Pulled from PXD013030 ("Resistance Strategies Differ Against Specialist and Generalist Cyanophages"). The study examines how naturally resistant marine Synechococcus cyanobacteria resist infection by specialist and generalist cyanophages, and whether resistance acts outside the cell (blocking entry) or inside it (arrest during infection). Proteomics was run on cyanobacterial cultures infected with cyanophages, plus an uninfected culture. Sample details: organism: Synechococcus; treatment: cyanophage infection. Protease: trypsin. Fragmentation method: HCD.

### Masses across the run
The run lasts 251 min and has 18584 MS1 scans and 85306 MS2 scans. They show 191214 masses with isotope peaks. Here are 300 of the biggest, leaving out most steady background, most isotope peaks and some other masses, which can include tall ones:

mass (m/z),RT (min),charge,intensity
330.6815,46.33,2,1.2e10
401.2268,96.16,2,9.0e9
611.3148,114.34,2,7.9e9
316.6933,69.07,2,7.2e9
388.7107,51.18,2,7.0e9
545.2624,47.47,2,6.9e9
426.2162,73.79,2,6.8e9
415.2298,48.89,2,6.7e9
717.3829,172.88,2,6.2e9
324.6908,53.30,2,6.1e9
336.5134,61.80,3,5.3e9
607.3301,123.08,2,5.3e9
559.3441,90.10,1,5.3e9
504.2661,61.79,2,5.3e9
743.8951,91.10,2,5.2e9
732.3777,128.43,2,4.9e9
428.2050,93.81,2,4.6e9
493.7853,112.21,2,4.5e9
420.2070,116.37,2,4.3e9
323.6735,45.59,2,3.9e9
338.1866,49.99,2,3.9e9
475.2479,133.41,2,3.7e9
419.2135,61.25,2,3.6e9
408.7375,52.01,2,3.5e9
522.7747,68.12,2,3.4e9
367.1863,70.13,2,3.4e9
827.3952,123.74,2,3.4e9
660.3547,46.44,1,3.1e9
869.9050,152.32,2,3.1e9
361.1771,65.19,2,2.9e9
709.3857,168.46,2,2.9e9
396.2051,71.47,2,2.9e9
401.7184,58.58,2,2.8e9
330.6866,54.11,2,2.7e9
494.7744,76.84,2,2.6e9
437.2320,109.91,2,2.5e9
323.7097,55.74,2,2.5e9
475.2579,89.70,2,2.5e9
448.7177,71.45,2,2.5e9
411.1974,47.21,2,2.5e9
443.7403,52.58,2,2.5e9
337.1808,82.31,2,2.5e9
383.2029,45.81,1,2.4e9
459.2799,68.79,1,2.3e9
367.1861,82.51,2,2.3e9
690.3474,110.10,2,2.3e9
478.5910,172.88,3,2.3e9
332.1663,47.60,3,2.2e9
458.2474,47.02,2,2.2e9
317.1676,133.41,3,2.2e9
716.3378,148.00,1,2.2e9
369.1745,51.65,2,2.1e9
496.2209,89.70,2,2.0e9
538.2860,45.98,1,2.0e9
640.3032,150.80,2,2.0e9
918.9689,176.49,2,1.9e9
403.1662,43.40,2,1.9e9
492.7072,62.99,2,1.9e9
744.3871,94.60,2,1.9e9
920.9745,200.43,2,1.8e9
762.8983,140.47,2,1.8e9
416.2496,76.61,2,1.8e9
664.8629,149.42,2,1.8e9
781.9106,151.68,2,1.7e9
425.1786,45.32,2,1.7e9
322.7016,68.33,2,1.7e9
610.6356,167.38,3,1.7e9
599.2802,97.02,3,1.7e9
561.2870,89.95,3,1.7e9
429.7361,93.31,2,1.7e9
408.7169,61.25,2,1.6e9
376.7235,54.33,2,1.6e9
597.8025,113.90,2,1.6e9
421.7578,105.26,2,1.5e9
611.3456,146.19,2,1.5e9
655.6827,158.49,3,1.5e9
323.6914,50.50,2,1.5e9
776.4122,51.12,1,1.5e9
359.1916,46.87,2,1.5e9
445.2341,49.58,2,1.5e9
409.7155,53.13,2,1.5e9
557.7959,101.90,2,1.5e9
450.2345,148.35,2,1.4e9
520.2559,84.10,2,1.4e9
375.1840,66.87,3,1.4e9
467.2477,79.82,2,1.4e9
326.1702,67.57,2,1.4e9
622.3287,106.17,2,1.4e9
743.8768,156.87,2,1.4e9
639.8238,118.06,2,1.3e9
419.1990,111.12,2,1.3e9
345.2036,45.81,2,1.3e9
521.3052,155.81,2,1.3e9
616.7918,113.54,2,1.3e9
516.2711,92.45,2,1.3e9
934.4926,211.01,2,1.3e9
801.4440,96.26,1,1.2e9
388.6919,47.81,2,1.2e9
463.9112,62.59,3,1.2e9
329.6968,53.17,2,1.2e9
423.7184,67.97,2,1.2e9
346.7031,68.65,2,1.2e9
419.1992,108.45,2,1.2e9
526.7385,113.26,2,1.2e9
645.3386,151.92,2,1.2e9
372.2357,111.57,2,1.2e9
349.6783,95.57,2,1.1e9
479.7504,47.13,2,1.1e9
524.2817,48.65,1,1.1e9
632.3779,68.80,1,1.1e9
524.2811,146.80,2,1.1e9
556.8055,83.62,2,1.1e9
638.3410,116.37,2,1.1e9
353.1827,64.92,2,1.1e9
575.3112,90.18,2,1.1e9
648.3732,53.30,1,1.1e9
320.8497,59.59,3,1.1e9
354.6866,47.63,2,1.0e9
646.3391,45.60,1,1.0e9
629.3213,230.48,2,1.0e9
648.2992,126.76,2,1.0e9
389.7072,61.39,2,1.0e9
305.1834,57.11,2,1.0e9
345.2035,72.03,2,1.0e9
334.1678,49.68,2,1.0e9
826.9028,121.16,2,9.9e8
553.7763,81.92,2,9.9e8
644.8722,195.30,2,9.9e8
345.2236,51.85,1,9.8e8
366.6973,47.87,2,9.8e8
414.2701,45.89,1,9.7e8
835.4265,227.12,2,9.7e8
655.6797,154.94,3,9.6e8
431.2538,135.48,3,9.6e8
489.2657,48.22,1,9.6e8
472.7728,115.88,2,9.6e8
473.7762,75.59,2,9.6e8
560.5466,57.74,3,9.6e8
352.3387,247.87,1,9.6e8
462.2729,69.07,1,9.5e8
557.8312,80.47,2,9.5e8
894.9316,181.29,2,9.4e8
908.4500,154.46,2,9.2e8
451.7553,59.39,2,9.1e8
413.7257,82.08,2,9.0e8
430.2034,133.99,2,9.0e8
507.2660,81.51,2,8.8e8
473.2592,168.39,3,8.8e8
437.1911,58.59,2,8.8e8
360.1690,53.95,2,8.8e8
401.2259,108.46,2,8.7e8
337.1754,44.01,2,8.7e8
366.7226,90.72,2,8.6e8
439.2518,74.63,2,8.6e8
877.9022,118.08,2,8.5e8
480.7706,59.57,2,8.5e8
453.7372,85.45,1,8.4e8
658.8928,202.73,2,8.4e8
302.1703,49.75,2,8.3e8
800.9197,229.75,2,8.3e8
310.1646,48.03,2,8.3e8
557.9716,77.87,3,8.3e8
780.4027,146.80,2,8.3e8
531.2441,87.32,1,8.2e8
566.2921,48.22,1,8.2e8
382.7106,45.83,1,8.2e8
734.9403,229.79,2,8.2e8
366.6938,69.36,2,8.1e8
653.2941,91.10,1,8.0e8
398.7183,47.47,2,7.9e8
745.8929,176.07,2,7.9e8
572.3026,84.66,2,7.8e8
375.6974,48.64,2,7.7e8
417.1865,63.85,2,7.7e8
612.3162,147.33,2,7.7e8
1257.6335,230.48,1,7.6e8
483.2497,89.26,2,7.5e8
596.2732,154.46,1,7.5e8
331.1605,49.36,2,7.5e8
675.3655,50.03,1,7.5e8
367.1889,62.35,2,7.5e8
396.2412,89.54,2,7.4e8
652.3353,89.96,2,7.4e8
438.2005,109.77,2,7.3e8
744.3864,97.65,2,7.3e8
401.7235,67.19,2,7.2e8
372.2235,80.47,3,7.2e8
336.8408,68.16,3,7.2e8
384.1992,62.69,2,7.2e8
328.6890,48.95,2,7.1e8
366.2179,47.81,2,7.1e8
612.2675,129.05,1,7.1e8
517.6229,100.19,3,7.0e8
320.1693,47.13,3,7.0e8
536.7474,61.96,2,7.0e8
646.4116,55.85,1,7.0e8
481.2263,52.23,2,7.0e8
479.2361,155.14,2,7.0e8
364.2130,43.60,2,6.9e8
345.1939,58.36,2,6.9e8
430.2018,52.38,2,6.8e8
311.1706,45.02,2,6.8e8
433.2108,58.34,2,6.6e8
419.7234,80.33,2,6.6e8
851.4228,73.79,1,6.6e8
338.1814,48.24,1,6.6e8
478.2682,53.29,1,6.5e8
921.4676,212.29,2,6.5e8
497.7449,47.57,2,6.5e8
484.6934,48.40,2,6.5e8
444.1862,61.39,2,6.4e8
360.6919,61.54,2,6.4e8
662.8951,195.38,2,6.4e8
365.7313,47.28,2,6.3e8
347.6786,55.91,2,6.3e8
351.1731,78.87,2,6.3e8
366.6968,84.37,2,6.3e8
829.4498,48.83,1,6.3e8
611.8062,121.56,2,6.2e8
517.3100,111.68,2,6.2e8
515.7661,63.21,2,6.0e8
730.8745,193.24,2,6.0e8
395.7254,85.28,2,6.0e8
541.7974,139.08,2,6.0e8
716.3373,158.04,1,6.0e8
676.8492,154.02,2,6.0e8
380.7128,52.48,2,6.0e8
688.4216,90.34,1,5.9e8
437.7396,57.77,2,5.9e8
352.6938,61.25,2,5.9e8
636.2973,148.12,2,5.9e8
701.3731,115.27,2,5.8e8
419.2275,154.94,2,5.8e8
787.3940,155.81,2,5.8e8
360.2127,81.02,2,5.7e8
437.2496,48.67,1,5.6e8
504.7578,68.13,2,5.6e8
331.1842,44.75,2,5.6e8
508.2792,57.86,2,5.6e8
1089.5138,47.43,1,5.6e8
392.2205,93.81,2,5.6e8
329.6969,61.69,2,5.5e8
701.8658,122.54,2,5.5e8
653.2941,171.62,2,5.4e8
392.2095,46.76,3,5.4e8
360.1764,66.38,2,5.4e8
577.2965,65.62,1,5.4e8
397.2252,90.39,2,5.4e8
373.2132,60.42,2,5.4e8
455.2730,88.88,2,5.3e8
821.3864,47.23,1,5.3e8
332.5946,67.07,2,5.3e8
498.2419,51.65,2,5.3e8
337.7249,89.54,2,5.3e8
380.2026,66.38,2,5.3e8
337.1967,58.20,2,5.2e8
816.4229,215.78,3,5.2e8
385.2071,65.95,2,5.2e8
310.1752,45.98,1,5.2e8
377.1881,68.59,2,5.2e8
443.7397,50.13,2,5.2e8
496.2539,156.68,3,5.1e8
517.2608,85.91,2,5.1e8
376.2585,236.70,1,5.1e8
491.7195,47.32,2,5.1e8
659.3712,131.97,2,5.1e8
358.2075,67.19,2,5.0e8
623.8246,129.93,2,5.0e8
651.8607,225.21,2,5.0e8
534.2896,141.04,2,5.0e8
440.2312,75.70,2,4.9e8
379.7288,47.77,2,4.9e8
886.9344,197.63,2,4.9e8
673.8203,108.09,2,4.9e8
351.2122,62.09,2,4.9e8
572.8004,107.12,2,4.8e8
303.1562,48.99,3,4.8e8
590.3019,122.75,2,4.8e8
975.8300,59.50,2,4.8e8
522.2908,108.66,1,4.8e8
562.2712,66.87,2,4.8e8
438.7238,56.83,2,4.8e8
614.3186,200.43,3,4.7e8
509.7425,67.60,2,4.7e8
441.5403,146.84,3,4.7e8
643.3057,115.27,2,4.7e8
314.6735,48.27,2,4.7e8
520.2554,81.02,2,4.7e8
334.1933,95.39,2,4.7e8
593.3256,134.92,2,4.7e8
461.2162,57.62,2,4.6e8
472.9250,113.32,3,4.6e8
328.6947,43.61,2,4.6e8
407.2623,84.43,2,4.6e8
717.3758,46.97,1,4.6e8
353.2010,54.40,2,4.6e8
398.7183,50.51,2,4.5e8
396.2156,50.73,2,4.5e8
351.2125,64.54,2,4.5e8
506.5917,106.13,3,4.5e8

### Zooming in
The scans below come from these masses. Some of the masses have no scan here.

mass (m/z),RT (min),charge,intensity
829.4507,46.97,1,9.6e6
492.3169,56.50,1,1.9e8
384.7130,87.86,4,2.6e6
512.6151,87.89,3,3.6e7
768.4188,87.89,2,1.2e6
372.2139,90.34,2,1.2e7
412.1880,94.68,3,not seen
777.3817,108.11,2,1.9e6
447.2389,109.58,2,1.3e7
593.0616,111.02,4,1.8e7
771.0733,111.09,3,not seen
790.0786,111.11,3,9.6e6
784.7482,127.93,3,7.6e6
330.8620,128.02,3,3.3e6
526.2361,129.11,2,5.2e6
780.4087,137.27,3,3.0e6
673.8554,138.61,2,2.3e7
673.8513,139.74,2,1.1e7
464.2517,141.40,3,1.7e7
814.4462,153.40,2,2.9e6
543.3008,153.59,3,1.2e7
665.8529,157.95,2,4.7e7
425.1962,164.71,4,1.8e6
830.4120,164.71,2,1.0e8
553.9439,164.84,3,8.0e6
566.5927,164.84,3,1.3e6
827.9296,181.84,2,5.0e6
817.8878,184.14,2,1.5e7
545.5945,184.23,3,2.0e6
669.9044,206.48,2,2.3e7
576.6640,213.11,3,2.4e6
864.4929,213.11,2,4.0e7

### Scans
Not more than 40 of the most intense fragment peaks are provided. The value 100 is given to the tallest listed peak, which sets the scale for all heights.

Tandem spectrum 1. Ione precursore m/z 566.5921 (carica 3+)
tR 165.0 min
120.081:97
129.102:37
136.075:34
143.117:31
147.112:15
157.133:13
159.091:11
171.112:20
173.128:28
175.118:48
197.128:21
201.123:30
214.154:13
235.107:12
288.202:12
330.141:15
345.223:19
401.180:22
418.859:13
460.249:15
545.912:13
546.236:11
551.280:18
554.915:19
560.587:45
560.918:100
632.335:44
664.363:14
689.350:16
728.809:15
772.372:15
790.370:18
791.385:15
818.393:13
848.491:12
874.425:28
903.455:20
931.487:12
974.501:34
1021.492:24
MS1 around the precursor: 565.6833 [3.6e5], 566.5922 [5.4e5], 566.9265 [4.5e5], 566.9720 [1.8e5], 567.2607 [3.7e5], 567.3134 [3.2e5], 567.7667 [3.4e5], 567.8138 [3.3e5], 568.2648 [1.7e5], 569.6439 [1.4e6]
Explained peaks: [(175.118, "y1"), (214.154, "a2"), (288.202, "y2"), (345.223, "y3"), (460.249, "y4"), (560.587, "precursor-H2O^3"), (560.918, "precursor-NH3^3"), (728.809, "y13^2"), (931.487, "y8")]
Peptide matches:
1. QLSDADVTEQIDGLR + a calcium ion in place of two protons (+37.947 Da) (site open), about even, 40%

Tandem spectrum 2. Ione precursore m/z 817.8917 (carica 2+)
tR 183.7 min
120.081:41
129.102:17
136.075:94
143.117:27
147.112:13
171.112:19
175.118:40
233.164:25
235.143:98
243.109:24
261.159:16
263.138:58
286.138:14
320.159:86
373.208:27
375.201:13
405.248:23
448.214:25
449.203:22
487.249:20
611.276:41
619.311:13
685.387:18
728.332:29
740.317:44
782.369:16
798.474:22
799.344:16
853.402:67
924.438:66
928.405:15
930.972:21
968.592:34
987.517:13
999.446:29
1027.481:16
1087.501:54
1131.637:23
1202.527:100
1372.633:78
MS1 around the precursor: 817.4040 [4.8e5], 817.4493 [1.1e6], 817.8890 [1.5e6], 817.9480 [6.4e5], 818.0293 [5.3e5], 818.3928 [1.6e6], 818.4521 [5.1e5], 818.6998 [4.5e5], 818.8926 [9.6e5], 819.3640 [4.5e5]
Explained peaks: [(136.075, "Imm-Y"), (143.117, "int. GI-CO"), (171.112, "int. GI"), (175.118, "y1"), (235.143, "a2"), (263.138, "b2"), (286.138, "int. GID"), (320.159, "b3"), (448.214, "y4"), (449.203, "int. YGID"), (611.276, "y5"), (740.317, "y6"), (782.369, "b7"), (853.402, "y7"), (924.438, "y8"), (1087.501, "y9"), (1202.527, "y10"), (1372.633, "y12")]
Peptide matches:
1. VYGIDYALEYGTDR, highly likely, 90%

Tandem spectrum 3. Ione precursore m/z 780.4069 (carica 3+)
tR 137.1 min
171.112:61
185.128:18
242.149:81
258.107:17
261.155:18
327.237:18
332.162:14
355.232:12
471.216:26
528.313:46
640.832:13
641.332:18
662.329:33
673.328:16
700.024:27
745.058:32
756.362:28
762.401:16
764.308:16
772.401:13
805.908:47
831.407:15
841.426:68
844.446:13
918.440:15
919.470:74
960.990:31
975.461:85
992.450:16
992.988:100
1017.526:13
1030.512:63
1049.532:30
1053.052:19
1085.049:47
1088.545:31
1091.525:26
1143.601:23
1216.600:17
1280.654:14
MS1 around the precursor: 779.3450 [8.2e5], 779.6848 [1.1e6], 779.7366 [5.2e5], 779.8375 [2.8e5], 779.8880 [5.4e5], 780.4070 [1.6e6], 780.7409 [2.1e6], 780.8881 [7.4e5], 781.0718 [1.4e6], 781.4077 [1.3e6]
Explained peaks: [(171.112, "b2"), (185.128, "int. AI"), (242.149, "b3"), (261.155, "y3"), (327.237, "a4"), (332.162, "int. AIM(+15.99)"), (355.232, "b4"), (528.313, "y6"), (640.832, "y13^2"), (641.332, "b6-NH3"), (700.024, "y21^3"), (805.908, "y17^2"), (841.426, "y18^2"), (844.446, "y9"), (919.470, "y19^2"), (960.990, "y20-CH4SO^2"), (992.988, "y20^2"), (1017.526, "y21-CH4SO^2"), (1030.512, "y11"), (1049.532, "y21^2"), (1053.052, "y22-CH4SO^2"), (1085.049, "y22^2"), (1088.545, "b23-NH3^2"), (1143.601, "y12"), (1280.654, "y13")]
Peptide matches:
1. AVAIM(+15.99)K(+27.99)ASATAHIGETNTPGLGGK, highly likely, 90%

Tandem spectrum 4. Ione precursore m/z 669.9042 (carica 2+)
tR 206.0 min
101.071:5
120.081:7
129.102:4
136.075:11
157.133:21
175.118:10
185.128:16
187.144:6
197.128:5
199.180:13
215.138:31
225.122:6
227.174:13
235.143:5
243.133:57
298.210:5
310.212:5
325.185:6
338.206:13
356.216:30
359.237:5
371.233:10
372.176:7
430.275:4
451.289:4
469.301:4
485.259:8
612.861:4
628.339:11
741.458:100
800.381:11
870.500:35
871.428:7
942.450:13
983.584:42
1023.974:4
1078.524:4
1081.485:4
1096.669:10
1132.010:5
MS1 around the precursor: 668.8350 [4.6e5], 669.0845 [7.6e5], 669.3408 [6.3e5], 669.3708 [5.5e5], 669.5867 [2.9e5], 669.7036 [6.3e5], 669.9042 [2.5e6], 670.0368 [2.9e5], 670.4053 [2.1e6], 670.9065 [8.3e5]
Explained peaks: none made
Peptide matches: unknown

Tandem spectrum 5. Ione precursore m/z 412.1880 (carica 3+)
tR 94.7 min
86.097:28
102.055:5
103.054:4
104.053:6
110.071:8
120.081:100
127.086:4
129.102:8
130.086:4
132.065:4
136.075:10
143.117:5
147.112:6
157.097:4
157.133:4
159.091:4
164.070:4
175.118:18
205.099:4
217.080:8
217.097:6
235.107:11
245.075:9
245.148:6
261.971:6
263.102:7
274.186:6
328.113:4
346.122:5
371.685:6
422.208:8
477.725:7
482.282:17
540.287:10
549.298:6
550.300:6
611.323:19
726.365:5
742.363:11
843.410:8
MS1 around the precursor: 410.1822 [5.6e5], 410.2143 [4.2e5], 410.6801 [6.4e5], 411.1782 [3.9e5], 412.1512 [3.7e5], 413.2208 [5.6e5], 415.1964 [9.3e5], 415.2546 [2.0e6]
Explained peaks: [(102.055, "Imm-E"), (104.053, "Imm-M"), (110.071, "Imm-H"), (120.081, "Imm-F"), (175.118, "y1"), (217.080, "int. DE-CO"), (235.107, "a2"), (245.075, "int. DE"), (263.102, "b2"), (274.186, "y2"), (328.113, "int. DET-H2O"), (346.122, "int. DET"), (371.685, "y6^2"), (422.208, "y7^2"), (477.725, "y8-H2O^2"), (482.282, "y4"), (611.323, "y5"), (742.363, "y6"), (843.410, "y7")]
Peptide matches:
1. FDETMEAHVR, almost certain, 99%

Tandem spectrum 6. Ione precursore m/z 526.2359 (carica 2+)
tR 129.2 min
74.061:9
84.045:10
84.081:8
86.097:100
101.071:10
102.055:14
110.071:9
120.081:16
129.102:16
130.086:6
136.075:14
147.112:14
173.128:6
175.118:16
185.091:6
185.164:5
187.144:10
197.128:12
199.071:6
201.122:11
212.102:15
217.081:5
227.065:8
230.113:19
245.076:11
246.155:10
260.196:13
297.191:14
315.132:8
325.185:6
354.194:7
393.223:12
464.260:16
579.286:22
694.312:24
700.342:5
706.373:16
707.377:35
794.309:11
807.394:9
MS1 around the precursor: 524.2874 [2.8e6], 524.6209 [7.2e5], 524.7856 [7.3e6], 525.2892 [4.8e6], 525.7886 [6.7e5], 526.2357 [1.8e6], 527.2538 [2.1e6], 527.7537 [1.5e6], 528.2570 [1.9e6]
Explained peaks: [(84.045, "Imm-E-H2O"), (86.097, "Imm-L/I"), (102.055, "a1"), (120.081, "Imm-F"), (175.118, "y1"), (217.081, "a2"), (227.065, "b2-H2O"), (245.076, "b2"), (246.155, "y2"), (393.223, "y3"), (464.260, "y4"), (579.286, "y5"), (694.312, "y6"), (807.394, "y7")]
Peptide matches:
1. EDLDDAFAR, almost certain, 99%

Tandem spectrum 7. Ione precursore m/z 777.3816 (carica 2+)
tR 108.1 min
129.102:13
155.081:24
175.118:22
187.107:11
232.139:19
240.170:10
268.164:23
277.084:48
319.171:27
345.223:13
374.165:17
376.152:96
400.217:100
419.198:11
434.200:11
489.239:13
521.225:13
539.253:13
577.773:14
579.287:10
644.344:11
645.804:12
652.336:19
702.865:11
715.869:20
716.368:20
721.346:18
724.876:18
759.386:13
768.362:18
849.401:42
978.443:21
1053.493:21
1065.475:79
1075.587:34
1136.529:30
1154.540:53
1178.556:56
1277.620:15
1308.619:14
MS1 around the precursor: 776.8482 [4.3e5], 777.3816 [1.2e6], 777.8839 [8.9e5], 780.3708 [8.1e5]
Explained peaks: [(268.164, "int. PGL"), (400.217, "y5"), (539.253, "b6"), (577.773, "b12^2"), (645.804, "b14-H2O^2"), (652.336, "b7"), (1053.493, "b11"), (1136.529, "b12-H2O"), (1154.540, "b12"), (1308.619, "b14")]
Peptide matches:
1. ASATAHIGETNTPGLGG, highly likely, 90%

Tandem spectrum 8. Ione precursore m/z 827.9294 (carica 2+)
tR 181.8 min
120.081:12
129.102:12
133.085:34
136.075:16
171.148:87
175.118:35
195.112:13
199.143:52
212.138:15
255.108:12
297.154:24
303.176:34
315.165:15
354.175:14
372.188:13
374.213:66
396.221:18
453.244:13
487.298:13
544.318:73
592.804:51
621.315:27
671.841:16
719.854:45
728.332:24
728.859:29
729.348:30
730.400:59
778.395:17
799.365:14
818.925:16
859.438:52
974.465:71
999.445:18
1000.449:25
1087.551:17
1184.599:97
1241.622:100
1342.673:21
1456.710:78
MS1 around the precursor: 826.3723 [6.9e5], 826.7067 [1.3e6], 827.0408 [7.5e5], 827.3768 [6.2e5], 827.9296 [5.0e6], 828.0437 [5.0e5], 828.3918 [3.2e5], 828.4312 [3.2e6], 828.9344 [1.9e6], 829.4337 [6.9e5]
Explained peaks: [(171.148, "a2"), (175.118, "y1"), (199.143, "b2"), (303.176, "y3"), (315.165, "int. VGGT"), (374.213, "y4"), (396.221, "b5-H2O"), (453.244, "b6-H2O"), (487.298, "y5"), (544.318, "y6"), (592.804, "y11^2"), (621.315, "y12^2"), (671.841, "y13^2"), (719.854, "y15-H2O^2"), (728.859, "y15^2"), (730.400, "y7"), (778.395, "y16^2"), (818.925, "precursor-H2O^2"), (859.438, "y8"), (974.465, "y9"), (1087.551, "y10"), (1184.599, "y11"), (1241.622, "y12"), (1342.673, "y13"), (1456.710, "y15")]
Peptide matches:
1. VVGGTGPLDEWGIAGAR, almost certain, 99%

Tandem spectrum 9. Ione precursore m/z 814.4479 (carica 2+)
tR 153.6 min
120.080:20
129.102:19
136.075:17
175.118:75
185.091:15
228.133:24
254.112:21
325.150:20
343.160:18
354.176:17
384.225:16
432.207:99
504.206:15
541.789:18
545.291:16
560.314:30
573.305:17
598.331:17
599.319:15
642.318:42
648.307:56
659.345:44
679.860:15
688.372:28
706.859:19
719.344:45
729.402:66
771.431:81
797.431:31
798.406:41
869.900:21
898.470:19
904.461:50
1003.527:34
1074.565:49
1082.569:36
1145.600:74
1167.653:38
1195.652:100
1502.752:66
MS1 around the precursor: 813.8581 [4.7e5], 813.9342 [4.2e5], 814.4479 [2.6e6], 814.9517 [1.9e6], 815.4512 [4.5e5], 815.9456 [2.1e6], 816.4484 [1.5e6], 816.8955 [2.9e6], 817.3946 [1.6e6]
Explained peaks: [(120.080, "Imm-F"), (129.102, "a2"), (175.118, "y1"), (384.225, "b4"), (573.305, "y11^2"), (648.307, "y6"), (679.860, "y13^2"), (719.344, "y7"), (904.461, "y8"), (1003.527, "y9"), (1074.565, "y10"), (1145.600, "y11")]
Peptide matches:
1. GVLNVAAVK(+57.02)APGFGDR, highly likely, 90%

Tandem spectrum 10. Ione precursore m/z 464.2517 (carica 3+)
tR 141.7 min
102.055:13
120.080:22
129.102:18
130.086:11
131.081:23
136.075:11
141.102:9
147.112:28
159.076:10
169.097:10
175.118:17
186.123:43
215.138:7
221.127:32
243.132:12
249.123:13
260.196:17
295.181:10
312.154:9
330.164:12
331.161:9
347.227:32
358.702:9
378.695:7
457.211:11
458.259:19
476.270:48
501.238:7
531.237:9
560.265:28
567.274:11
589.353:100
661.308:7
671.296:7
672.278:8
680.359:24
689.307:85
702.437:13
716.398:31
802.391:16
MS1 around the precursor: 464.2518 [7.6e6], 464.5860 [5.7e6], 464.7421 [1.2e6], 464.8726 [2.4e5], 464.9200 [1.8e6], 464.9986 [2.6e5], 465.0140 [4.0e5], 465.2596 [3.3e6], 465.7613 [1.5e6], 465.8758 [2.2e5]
Explained peaks: [(102.055, "Imm-E"), (129.102, "y1-H2O"), (130.086, "y1-NH3"), (131.081, "a2"), (147.112, "y1"), (159.076, "b2"), (215.138, "int. EI-CO"), (243.132, "int. EI"), (260.196, "y2"), (295.181, "y5^2"), (312.154, "int. LES-H2O"), (330.164, "int. LES"), (347.227, "y3"), (458.259, "y4-H2O"), (476.270, "y4"), (531.237, "int. K(+57.02)TDE"), (560.265, "b5"), (589.353, "y5"), (661.308, "a6"), (671.296, "b6-H2O"), (672.278, "b6-NH3"), (689.307, "b6"), (702.437, "y6"), (802.391, "b7")]
Peptide matches:
1. SAK(+57.02)TDEILESLK, about even, 40%
2. (+57.02)-SAKTDEILESLK, less likely, 20%
3. SAKTD(+57.02)EILESLK, less likely, 10%

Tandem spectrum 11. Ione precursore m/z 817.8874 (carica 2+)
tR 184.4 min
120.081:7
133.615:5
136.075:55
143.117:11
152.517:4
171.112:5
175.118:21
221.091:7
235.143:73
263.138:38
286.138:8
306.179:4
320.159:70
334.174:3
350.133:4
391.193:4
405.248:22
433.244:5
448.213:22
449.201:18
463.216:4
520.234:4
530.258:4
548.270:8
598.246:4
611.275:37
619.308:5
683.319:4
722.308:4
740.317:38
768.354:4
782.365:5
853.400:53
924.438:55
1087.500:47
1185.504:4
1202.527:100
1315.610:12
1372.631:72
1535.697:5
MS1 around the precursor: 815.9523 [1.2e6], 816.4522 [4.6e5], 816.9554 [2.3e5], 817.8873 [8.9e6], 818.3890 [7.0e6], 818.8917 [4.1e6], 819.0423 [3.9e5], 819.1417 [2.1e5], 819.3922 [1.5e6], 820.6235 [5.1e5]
Same precursor as scan 2. Recurring here: scan 2's y4, y5, y6, y7, y8, y9, y10 and y12.
Explained peaks: [(136.075, "Imm-Y"), (143.117, "int. GI-CO"), (171.112, "int. GI"), (175.118, "y1"), (221.091, "int. YG"), (235.143, "a2"), (263.138, "b2"), (286.138, "int. GID"), (320.159, "b3"), (334.174, "int. YGI"), (350.133, "int. DYA"), (391.193, "y3"), (405.248, "a4"), (433.244, "b4"), (448.213, "y4"), (449.201, "int. YGID"), (463.216, "int. IDYA"), (530.258, "b5-H2O"), (548.270, "b5"), (611.275, "y5"), (722.308, "y6-H2O"), (740.317, "y6"), (768.354, "y13^2"), (782.365, "b7"), (853.400, "y7"), (924.438, "y8"), (1087.500, "y9"), (1185.504, "y10-NH3"), (1202.527, "y10"), (1315.610, "y11"), (1372.631, "y12"), (1535.697, "y13")]
Peptide matches:
1. VYGIDYALEYGTDR, almost certain, 99%

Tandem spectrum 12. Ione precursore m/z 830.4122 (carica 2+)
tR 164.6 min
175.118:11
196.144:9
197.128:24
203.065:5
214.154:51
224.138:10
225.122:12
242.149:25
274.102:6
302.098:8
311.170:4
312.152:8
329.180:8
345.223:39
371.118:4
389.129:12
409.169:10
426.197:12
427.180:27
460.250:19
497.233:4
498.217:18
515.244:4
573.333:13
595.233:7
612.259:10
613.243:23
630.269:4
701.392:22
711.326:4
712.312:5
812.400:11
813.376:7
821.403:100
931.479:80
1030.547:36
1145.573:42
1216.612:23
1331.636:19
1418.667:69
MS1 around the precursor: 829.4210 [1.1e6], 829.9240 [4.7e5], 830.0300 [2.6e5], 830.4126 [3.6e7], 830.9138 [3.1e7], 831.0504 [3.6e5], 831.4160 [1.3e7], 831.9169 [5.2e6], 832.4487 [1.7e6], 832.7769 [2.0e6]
Explained peaks: [(175.118, "y1"), (203.065, "int. SD"), (214.154, "a2"), (224.138, "b2-H2O"), (225.122, "b2-NH3"), (242.149, "b2"), (274.102, "int. SDA"), (302.098, "int. DAD"), (311.170, "b3-H2O"), (312.152, "b3-NH3"), (329.180, "b3"), (345.223, "y3"), (389.129, "int. SDAD"), (426.197, "b4-H2O"), (427.180, "b4-NH3"), (460.250, "y4"), (497.233, "b5-H2O"), (498.217, "b5-NH3"), (515.244, "b5"), (573.333, "y5"), (612.259, "b6-H2O"), (613.243, "b6-NH3"), (630.269, "b6"), (701.392, "y6"), (711.326, "b7-H2O"), (712.312, "b7-NH3"), (821.403, "precursor-H2O^2"), (931.479, "y8"), (1030.547, "y9"), (1145.573, "y10"), (1216.612, "y11"), (1331.636, "y12"), (1418.667, "y13")]
Peptide matches:
1. QLSDADVTEQIDGLR, almost certain, 99%

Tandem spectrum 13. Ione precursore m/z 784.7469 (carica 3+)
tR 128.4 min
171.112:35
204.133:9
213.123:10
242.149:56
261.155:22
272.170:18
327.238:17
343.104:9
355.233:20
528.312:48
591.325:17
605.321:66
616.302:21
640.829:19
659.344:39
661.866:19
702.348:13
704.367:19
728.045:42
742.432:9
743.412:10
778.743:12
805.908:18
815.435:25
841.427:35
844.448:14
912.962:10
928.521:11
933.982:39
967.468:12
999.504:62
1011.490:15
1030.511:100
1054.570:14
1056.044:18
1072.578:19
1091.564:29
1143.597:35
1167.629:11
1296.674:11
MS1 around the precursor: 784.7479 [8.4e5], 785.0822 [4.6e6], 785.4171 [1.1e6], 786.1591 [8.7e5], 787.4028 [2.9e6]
Compared with scan 3, this peptide measures about 13.02 Da heavier. The peaks in common include that scan's y3, y6, y9, y11, y12, y13^2, y17^2 and y18^2. Moved by the same mass, divided by the ion's charge: scan 3's y20^2 to 999.504, y21^2 to 1056.044, y21^3 to 704.367, y22^2 to 1091.564.
Explained peaks: [(171.112, "b2"), (204.133, "y2"), (242.149, "b3"), (261.155, "y3"), (327.238, "a4"), (355.233, "b4"), (528.312, "y6"), (605.321, "b12^2"), (640.829, "y13^2"), (661.866, "b13^2"), (704.367, "y21^3"), (728.045, "y22^3"), (742.432, "b7"), (778.743, "precursor-H2O^3"), (805.908, "y17^2"), (841.427, "y18^2"), (844.448, "y9"), (912.962, "b18^2"), (933.982, "y19^2"), (999.504, "y20^2"), (1030.511, "y11"), (1054.570, "b11-H2O"), (1056.044, "y21^2"), (1072.578, "b11"), (1091.564, "y22^2"), (1143.597, "y12")]
Peptide matches:
1. AVAIMK(+57.02)ASATAHIGETNTPGLGGK, highly likely, 90%

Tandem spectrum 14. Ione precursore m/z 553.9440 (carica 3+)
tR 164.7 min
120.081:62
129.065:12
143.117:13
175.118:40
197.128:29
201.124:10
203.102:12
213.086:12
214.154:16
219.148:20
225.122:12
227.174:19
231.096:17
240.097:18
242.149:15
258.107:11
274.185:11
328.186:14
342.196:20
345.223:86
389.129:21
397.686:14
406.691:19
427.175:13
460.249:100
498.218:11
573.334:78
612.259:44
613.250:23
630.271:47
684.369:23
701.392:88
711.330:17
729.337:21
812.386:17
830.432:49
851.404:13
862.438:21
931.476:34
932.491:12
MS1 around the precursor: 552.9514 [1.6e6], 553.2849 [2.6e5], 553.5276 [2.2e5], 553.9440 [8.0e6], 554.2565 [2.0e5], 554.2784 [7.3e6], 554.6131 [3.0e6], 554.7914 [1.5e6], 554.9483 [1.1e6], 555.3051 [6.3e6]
The same neutral mass as scan 12, at another charge and at about the same time. Recurring here: scan 12's b2, b6, y1, y3, y4, y5, y6 and y8.
Explained peaks: [(175.118, "y1"), (201.124, "int. LS"), (203.102, "int. TE-CO"), (213.086, "int. TE-H2O"), (214.154, "a2"), (225.122, "b2-NH3"), (231.096, "int. TE"), (240.097, "int. EQ-H2O"), (242.149, "b2"), (258.107, "int. EQ"), (342.196, "y6-H2O^2"), (345.223, "y3"), (389.129, "int. SDAD"), (460.249, "y4"), (498.218, "b5-NH3"), (573.334, "y5"), (612.259, "b6-H2O"), (613.250, "b6-NH3"), (630.271, "b6"), (684.369, "y6-NH3"), (701.392, "y6"), (711.330, "b7-H2O"), (729.337, "b7"), (830.432, "y7"), (931.476, "y8")]
Peptide matches:
1. QLSDADVTEQIDGLR, almost certain, 99%

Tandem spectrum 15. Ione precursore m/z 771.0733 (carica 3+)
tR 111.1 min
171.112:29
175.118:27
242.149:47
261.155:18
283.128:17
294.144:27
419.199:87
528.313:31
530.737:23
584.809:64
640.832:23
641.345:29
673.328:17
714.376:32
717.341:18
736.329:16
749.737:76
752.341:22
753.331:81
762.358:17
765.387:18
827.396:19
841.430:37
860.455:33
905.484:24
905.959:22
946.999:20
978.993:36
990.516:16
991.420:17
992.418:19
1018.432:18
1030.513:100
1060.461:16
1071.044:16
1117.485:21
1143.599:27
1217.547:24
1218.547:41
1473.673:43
Compared with scan 3, this peptide measures about 28.00 Da lighter. The peaks in common include that scan's b2, b3, y3, y6, y11, y12, y13^2 and y18^2. Moved by the same mass, divided by the ion's charge: scan 3's y19^2 to 905.484, y20^2 to 978.993, y22^2 to 1071.044.
Explained peaks: [(171.112, "b2"), (242.149, "b3"), (261.155, "y3"), (528.313, "y6"), (584.809, "b12^2"), (640.832, "y13^2"), (641.345, "b13^2"), (749.737, "precursor-CH4SO^3"), (765.387, "precursor-NH3^3"), (841.430, "y18^2"), (905.484, "y19^2"), (946.999, "y20-CH4SO^2"), (978.993, "y20^2"), (1030.513, "y11"), (1071.044, "y22^2"), (1143.599, "y12")]
Peptide matches:
1. AVAIM(+15.99)KASATAHIGETNTPGLGGK, highly likely, 90%

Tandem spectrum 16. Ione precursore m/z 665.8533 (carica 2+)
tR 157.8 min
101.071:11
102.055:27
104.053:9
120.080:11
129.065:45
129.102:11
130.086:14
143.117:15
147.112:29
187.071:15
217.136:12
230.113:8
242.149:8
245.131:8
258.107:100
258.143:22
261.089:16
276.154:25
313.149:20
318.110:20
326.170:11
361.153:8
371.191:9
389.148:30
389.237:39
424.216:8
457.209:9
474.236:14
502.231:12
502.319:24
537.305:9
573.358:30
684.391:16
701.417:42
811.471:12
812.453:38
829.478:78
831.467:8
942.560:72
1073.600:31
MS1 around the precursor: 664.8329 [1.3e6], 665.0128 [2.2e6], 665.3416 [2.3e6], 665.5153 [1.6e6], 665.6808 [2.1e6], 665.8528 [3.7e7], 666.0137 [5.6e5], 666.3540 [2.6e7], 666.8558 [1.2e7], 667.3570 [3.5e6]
Explained peaks: [(101.071, "a2"), (102.055, "Imm-E"), (104.053, "Imm-M"), (129.065, "b2"), (129.102, "y1-H2O"), (130.086, "y1-NH3"), (147.112, "y1"), (187.071, "int. GE"), (217.136, "int. ML-CO"), (230.113, "a3"), (242.149, "int. LQ"), (245.131, "int. ML"), (258.107, "b3"), (258.143, "y2-H2O"), (261.089, "int. EM"), (276.154, "y2"), (318.110, "int. GEM"), (361.153, "a4"), (389.148, "b4"), (389.237, "y3"), (474.236, "a5"), (502.231, "b5"), (502.319, "y4"), (537.305, "y9^2"), (573.358, "y5"), (684.391, "y6-NH3"), (701.417, "y6"), (811.471, "y7-H2O"), (812.453, "y7-NH3"), (829.478, "y7"), (942.560, "y8"), (1073.600, "y9")]
Peptide matches:
1. AGEMLQQALLEK, almost certain, 99%

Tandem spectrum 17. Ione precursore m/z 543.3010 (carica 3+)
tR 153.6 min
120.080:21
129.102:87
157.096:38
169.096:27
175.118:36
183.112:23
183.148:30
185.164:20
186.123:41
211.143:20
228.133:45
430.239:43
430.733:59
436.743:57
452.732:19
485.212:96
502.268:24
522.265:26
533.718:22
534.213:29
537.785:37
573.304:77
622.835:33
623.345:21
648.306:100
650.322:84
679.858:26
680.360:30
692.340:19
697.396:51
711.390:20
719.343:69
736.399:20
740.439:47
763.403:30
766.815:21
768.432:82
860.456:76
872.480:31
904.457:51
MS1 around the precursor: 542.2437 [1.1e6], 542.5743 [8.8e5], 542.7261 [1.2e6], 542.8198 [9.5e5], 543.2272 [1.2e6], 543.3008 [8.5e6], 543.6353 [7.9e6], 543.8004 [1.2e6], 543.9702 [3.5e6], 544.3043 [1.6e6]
Same neutral mass as scan 9, at another charge and at about the same time. Recurring here: scan 9's y1, y6, y7, y8, y11^2 and y13^2.
Explained peaks: [(120.080, "Imm-F"), (129.102, "a2"), (157.096, "b2"), (175.118, "y1"), (452.732, "y8^2"), (502.268, "y9^2"), (537.785, "y10^2"), (573.304, "y11^2"), (622.835, "y12^2"), (648.306, "y6"), (679.858, "y13^2"), (680.360, "y13^2 iso1"), (719.343, "y7"), (736.399, "y14^2"), (904.457, "y8")]
Peptide matches:
1. GVLNVAAVK(+57.02)APGFGDR, highly likely, 90%

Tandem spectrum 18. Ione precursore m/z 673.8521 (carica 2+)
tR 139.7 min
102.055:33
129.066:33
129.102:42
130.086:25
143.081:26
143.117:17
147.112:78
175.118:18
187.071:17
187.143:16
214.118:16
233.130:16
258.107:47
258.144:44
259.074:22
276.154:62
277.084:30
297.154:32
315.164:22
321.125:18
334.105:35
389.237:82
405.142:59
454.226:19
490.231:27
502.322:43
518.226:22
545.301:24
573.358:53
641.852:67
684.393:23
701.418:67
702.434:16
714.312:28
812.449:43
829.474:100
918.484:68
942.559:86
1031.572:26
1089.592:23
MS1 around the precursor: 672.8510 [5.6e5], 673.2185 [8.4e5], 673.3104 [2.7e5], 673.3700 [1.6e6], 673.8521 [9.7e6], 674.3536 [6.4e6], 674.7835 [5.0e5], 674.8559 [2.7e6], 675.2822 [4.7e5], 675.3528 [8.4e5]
Against scan 16, this peptide measures about 16.00 Da heavier. The peaks in common include scan 16's y1, y2, y3, y4, y5, y6, y7 and y8. Moved by the same mass, divided by the ion's charge: that scan's b4 to 405.142, b5 to 518.226, y9 to 1089.592, y9^2 to 545.301.
Explained peaks: [(102.055, "Imm-E"), (129.066, "b2"), (129.102, "y1-H2O"), (130.086, "y1-NH3"), (147.112, "y1"), (187.071, "int. GE"), (258.107, "b3"), (258.144, "y2-H2O"), (259.074, "int. EM(+15.99)-H2O"), (276.154, "y2"), (277.084, "int. EM(+15.99)"), (334.105, "int. GEM(+15.99)"), (389.237, "y3"), (405.142, "b4"), (454.226, "b5-CH4SO"), (490.231, "a5"), (502.322, "y4"), (518.226, "b5"), (545.301, "y9^2"), (573.358, "y5"), (641.852, "precursor-CH4SO^2"), (684.393, "y6-NH3"), (701.418, "y6"), (812.449, "y7-NH3"), (829.474, "y7"), (942.559, "y8"), (1089.592, "y9")]
Peptide matches:
1. AGEM(+15.99)LQQALLEK, almost certain, 99%

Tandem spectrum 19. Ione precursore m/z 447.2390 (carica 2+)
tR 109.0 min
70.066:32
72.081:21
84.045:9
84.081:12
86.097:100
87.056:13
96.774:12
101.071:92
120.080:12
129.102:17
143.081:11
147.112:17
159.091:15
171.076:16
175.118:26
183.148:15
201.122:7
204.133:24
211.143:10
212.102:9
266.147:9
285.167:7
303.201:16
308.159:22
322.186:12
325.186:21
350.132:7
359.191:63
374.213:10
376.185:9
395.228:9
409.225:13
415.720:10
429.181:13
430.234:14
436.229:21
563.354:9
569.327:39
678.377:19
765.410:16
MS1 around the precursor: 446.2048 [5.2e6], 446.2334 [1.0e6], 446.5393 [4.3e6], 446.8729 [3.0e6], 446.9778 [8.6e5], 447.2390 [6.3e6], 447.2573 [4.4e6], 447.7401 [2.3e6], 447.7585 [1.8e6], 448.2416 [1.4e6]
Explained peaks: [(72.081, "Imm-V"), (84.081, "Imm-K-NH3"), (86.097, "Imm-L/I"), (101.071, "a1"), (120.080, "Imm-F"), (129.102, "y1-H2O"), (147.112, "y1"), (204.133, "y2"), (303.201, "y3"), (350.132, "int. SDF"), (376.185, "int. DFL"), (563.354, "y5"), (678.377, "y6"), (765.410, "y7")]
Peptide matches:
1. (+57.02)-ASDFLVGK, highly likely, 85%

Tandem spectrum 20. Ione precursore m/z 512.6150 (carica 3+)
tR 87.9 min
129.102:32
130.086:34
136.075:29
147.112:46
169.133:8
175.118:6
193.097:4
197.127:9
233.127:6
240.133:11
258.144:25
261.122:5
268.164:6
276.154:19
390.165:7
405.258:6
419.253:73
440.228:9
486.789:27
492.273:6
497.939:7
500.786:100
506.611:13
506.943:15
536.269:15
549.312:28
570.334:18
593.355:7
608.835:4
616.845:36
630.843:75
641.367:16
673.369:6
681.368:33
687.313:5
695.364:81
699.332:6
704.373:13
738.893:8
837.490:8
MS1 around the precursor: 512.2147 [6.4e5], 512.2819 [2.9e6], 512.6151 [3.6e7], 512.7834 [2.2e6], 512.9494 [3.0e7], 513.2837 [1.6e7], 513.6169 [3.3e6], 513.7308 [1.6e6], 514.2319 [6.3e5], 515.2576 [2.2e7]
Explained peaks: [(129.102, "y1-H2O"), (130.086, "y1-NH3"), (136.075, "Imm-Y"), (147.112, "y1"), (169.133, "int. PV-CO"), (197.127, "int. PV"), (233.127, "int. YP-CO"), (258.144, "y2-H2O"), (261.122, "int. YP"), (276.154, "y2"), (390.165, "int. PYE"), (419.253, "b7^2"), (492.273, "b8-NH3^2"), (500.786, "b8^2"), (506.611, "precursor-H2O^3"), (506.943, "precursor-NH3^3"), (536.269, "y4"), (549.312, "b9^2"), (593.355, "b5-NH3"), (630.843, "b10^2"), (681.368, "y11-H2O^2"), (695.364, "b11^2"), (699.332, "y5")]
Peptide matches:
1. RRPVTVQYPYEK, highly likely, 90%

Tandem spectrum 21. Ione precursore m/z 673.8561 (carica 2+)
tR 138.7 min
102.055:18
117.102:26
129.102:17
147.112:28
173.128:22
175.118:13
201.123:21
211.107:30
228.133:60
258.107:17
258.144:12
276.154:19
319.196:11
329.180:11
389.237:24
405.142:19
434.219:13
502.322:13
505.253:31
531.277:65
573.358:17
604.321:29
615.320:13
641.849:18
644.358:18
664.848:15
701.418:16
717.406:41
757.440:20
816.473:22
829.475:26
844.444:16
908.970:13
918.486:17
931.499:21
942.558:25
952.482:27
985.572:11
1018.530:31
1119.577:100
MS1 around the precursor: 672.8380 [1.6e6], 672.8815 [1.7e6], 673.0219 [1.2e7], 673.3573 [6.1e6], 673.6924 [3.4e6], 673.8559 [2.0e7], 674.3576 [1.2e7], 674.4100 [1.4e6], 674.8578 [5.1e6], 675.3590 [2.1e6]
Same precursor as scan 18. Recurring here: scan 18's y1, y2, y3, y4, y5, y6, y7 and y8.
Explained peaks: [(102.055, "Imm-E"), (129.102, "y1-H2O"), (147.112, "y1"), (258.107, "b3"), (258.144, "y2-H2O"), (276.154, "y2"), (389.237, "y3"), (405.142, "b4"), (502.322, "y4"), (573.358, "y5"), (641.849, "precursor-CH4SO^2"), (664.848, "precursor-H2O^2"), (701.418, "y6"), (829.475, "y7"), (942.558, "y8")]
Peptide matches:
1. AGEM(+15.99)LQQALLEK, highly likely, 90%

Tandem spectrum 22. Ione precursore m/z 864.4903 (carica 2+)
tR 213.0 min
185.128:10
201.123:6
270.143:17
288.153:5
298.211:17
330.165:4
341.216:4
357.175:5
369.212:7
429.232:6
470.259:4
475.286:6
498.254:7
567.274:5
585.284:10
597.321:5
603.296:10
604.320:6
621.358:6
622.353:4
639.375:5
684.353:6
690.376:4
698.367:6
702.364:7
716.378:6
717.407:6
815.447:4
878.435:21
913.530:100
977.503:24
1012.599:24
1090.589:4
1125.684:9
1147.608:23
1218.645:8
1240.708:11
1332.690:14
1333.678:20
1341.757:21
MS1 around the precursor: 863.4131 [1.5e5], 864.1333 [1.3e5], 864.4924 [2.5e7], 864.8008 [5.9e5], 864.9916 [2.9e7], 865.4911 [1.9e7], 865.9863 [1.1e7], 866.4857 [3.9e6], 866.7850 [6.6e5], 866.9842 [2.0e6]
Explained peaks: [(201.123, "b2"), (270.143, "b3-H2O"), (288.153, "b3"), (330.165, "int. TDL"), (369.212, "b4-H2O"), (429.232, "int. VTDL"), (470.259, "b5-H2O"), (475.286, "y4"), (585.284, "b6-H2O"), (603.296, "b6"), (698.367, "b7-H2O"), (716.378, "b7"), (717.407, "y6"), (815.447, "b8"), (913.530, "y8"), (1012.599, "y9"), (1125.684, "y10"), (1240.708, "y11"), (1341.757, "y12")]
Peptide matches:
1. ISSVTDLVPVLETVQK, almost certain, 99%
Probably mixed in: IALVNAGIVGMTVSEVR/2 at m/z 864.99, with b2 185.128, b3 298.211, b7 639.375, y6 690.376, y8 878.435, y9 977.503, y10 1090.589, y11 1147.608, y12 1218.645, y13 1332.690

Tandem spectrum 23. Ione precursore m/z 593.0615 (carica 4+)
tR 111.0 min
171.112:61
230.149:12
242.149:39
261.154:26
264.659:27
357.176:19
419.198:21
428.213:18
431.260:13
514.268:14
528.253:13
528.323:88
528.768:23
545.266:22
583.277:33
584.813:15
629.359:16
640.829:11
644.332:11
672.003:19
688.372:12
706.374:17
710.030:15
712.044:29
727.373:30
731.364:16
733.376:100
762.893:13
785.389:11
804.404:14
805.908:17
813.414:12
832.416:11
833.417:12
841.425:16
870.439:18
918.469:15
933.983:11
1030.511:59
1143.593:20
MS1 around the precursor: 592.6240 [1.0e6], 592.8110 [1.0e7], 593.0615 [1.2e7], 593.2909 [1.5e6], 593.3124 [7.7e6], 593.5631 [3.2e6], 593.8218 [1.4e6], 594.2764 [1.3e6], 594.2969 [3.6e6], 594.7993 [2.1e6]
Explained peaks: [(171.112, "b2"), (242.149, "b3"), (261.154, "y3"), (264.659, "y6^2"), (431.260, "y5"), (629.359, "y7"), (640.829, "y13^2"), (688.372, "b6"), (710.030, "y21^3"), (805.908, "y17^2"), (832.416, "y18-H2O^2"), (841.425, "y18^2"), (1030.511, "y11"), (1143.593, "y12")]
Peptide matches:
1. AVAIM(+15.99)K(+58.01)ASATAHIGETNTPGLGGK, about even, 40%

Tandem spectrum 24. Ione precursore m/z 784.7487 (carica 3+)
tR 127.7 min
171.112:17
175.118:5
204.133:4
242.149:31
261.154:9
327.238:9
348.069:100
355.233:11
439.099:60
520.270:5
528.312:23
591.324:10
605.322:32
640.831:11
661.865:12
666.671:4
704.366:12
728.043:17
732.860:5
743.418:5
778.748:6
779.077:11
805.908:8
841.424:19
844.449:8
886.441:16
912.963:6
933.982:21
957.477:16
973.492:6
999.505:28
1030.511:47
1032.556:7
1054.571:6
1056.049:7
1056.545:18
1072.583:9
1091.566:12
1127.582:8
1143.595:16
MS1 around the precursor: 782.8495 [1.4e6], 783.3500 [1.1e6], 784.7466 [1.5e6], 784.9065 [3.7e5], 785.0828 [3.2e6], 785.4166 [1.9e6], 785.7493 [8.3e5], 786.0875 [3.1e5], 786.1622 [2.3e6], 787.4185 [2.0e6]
Same precursor as scan 13. Recurring here: scan 13's y17^2, y18^2, y19^2, y20^2, y21^2, y21^3, y22^2 and y22^3.
Explained peaks: [(171.112, "b2"), (204.133, "y2"), (242.149, "b3"), (261.154, "y3"), (327.238, "a4"), (355.233, "b4"), (528.312, "y6"), (605.322, "b12^2"), (640.831, "y13^2"), (661.865, "b13^2"), (704.366, "y21^3"), (728.043, "y22^3"), (778.748, "precursor-H2O^3"), (779.077, "precursor-NH3^3"), (805.908, "y17^2"), (841.424, "y18^2"), (844.449, "y9"), (912.963, "b18^2"), (933.982, "y19^2"), (973.492, "y10"), (999.505, "y20^2"), (1030.511, "y11"), (1054.571, "b11-H2O"), (1056.049, "y21^2"), (1072.583, "b11"), (1091.566, "y22^2"), (1143.595, "y12")]
Peptide matches:
1. AVAIMK(+57.02)ASATAHIGETNTPGLGGK, highly likely, 90%

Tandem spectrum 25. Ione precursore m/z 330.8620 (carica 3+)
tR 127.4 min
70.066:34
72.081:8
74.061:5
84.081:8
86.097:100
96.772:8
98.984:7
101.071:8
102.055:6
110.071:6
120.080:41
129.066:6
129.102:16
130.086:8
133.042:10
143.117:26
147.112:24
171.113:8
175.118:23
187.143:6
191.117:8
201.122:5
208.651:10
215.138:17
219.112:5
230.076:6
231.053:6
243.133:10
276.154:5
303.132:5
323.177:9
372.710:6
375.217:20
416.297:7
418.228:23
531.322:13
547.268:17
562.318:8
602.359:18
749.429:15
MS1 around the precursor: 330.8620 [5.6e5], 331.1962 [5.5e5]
Explained peaks: [(84.081, "Imm-K-NH3"), (86.097, "Imm-L/I"), (101.071, "a2"), (120.080, "Imm-F"), (129.066, "b2"), (143.117, "int. GI-CO"), (171.113, "int. GI"), (175.118, "y1"), (191.117, "int. FA-CO"), (208.651, "y3^2"), (219.112, "int. FA"), (375.217, "y6^2"), (416.297, "y3"), (531.322, "y4"), (602.359, "y5"), (749.429, "y6")]
Peptide matches:
1. AGIFADLKR, almost certain, 99%

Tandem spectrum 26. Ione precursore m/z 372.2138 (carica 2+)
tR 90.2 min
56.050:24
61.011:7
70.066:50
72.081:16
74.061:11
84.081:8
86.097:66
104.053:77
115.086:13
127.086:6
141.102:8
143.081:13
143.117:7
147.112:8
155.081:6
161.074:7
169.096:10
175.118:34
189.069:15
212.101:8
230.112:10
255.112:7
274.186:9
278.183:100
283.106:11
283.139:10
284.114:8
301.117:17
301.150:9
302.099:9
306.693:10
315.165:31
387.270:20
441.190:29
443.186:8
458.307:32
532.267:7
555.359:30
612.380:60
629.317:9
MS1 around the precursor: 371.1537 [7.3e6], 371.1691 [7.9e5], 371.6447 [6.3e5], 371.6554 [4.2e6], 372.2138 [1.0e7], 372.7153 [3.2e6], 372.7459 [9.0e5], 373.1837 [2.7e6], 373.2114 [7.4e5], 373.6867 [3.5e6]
Explained peaks: [(70.066, "Imm-P"), (72.081, "Imm-V"), (86.097, "Imm-L/I"), (104.053, "Imm-M"), (127.086, "int. GP-CO"), (141.102, "int. PA-CO"), (155.081, "int. GP"), (161.074, "a2"), (169.096, "int. PA"), (175.118, "y1"), (189.069, "b2"), (274.186, "y2"), (278.183, "y5^2"), (306.693, "y6^2"), (387.270, "y3"), (458.307, "y4"), (555.359, "y5"), (612.380, "y6")]
Peptide matches:
1. MGPALVR, almost certain, 99%

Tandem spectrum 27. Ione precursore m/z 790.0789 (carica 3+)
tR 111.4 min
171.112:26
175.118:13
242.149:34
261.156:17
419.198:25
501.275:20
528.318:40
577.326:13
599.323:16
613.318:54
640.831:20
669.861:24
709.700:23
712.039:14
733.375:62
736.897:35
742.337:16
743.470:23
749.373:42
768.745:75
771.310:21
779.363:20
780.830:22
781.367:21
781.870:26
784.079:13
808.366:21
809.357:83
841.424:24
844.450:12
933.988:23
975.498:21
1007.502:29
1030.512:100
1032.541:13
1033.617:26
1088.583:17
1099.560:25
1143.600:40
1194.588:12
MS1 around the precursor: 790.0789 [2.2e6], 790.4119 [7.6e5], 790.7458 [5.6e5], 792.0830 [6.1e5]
Explained peaks: [(171.112, "b2"), (242.149, "b3"), (261.156, "y3"), (528.318, "y6"), (613.318, "b12^2"), (640.831, "y13^2"), (669.861, "b13^2"), (709.700, "y21^3"), (733.375, "y22^3"), (768.745, "precursor-CH4SO^3"), (784.079, "precursor-H2O^3"), (841.424, "y18^2"), (844.450, "y9"), (933.988, "y19^2"), (975.498, "y20-CH4SO^2"), (1007.502, "y20^2"), (1030.512, "y11"), (1088.583, "b11"), (1099.560, "y22^2"), (1143.600, "y12")]
Peptide matches:
1. AVAIM(+15.99)K(+57.02)ASATAHIGETNTPGLGGK, about even, 40%

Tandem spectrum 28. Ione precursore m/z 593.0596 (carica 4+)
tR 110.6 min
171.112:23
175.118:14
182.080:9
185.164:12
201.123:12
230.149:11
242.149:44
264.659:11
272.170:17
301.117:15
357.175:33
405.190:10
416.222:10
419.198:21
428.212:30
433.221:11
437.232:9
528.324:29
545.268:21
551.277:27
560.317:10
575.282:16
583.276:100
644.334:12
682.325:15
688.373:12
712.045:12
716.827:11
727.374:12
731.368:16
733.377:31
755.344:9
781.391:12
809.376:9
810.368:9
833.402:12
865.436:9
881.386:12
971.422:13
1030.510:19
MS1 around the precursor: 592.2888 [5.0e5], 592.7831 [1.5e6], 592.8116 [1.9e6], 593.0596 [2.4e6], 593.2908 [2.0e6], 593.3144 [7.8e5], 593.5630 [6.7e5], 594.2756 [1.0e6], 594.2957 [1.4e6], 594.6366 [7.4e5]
Explained peaks: none made
Peptide matches: no confident match

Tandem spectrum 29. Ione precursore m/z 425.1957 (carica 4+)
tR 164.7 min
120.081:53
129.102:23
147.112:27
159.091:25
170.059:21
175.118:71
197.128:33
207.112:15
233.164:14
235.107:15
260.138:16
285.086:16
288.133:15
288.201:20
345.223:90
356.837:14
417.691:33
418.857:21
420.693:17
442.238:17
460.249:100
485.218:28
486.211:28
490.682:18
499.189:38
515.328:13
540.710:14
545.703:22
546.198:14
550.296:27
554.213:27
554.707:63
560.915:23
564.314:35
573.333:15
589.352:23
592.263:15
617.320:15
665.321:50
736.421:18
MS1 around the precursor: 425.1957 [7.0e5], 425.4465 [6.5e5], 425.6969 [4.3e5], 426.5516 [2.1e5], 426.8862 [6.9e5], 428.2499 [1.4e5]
Against scan 14, the neutral mass is about 37.94 Da heavier. Recurring here: that scan's y1, y3, y4 and y5.
Explained peaks: [(175.118, "y1"), (288.201, "y2"), (345.223, "y3"), (420.693, "precursor-H2O^4"), (442.238, "y4-H2O"), (460.249, "y4"), (485.218, "y8^2"), (573.333, "y5"), (592.263, "y10^2")]
Peptide matches:
1. QLSDADVTEQIDGLR + a calcium ion in place of two protons (+37.947 Da) (site open), highly likely, 90%

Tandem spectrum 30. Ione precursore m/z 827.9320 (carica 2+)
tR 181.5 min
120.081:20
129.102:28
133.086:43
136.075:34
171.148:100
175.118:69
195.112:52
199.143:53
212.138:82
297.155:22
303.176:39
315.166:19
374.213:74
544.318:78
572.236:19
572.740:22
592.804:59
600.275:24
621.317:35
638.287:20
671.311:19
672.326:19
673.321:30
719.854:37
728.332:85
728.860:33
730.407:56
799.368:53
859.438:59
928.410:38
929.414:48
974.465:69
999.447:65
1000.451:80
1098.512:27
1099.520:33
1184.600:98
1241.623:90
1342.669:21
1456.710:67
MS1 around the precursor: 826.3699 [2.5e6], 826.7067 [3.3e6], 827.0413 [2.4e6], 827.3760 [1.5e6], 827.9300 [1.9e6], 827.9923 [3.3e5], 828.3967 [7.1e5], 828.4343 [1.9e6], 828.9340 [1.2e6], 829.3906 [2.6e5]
The same precursor as scan 8 and at about the same time. The peaks in common include scan 8's y9, y11, y11^2, y12, y12^2, y13, y15 and y15^2.
Explained peaks: [(171.148, "a2"), (175.118, "y1"), (199.143, "b2"), (303.176, "y3"), (315.166, "int. VGGT"), (374.213, "y4"), (544.318, "y6"), (592.804, "y11^2"), (621.317, "y12^2"), (719.854, "y15-H2O^2"), (728.860, "y15^2"), (859.438, "y8"), (974.465, "y9"), (1184.600, "y11"), (1241.623, "y12"), (1342.669, "y13"), (1456.710, "y15")]
Peptide matches:
1. VVGGTGPLDEWGIAGAR, almost certain, 99%

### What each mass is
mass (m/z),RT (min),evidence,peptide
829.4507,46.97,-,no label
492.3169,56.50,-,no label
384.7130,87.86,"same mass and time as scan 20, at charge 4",RRPVTVQYPYEK
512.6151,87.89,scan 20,RRPVTVQYPYEK
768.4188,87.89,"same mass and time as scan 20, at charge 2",RRPVTVQYPYEK
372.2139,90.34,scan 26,MGPALVR
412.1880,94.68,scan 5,FDETMEAHVR
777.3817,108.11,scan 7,ASATAHIGETNTPGLGG
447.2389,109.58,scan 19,(+57.02)-ASDFLVGK
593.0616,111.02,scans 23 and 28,AVAIM(+15.99)K(+58.01)ASATAHIGETNTPGLGGK (only a guess)
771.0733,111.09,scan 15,AVAIM(+15.99)KASATAHIGETNTPGLGGK
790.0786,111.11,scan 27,AVAIM(+15.99)K(+57.02)ASATAHIGETNTPGLGGK (only a guess)
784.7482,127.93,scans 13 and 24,AVAIMK(+57.02)ASATAHIGETNTPGLGGK
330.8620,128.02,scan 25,AGIFADLKR
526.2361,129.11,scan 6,EDLDDAFAR
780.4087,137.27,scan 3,AVAIM(+15.99)K(+27.99)ASATAHIGETNTPGLGGK
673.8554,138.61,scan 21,AGEM(+15.99)LQQALLEK
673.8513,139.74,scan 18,AGEM(+15.99)LQQALLEK
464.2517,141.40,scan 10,SAK(+57.02)TDEILESLK (only a guess)
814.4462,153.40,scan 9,GVLNVAAVK(+57.02)APGFGDR
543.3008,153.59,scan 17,GVLNVAAVK(+57.02)APGFGDR
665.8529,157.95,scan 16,AGEMLQQALLEK
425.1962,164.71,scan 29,QLSDADVTEQIDGLR with a calcium ion in place of two protons (+37.947 Da) (unlocalised)
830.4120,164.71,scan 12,QLSDADVTEQIDGLR
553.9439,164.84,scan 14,QLSDADVTEQIDGLR
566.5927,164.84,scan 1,QLSDADVTEQIDGLR + a calcium ion in place of two protons (+37.947 Da) (site open) (only a guess)
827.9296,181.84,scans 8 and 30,VVGGTGPLDEWGIAGAR
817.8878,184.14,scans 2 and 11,VYGIDYALEYGTDR
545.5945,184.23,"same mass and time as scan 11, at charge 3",VYGIDYALEYGTDR
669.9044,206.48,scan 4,no label
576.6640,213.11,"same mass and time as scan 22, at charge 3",ISSVTDLVPVLETVQK
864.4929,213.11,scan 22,ISSVTDLVPVLETVQK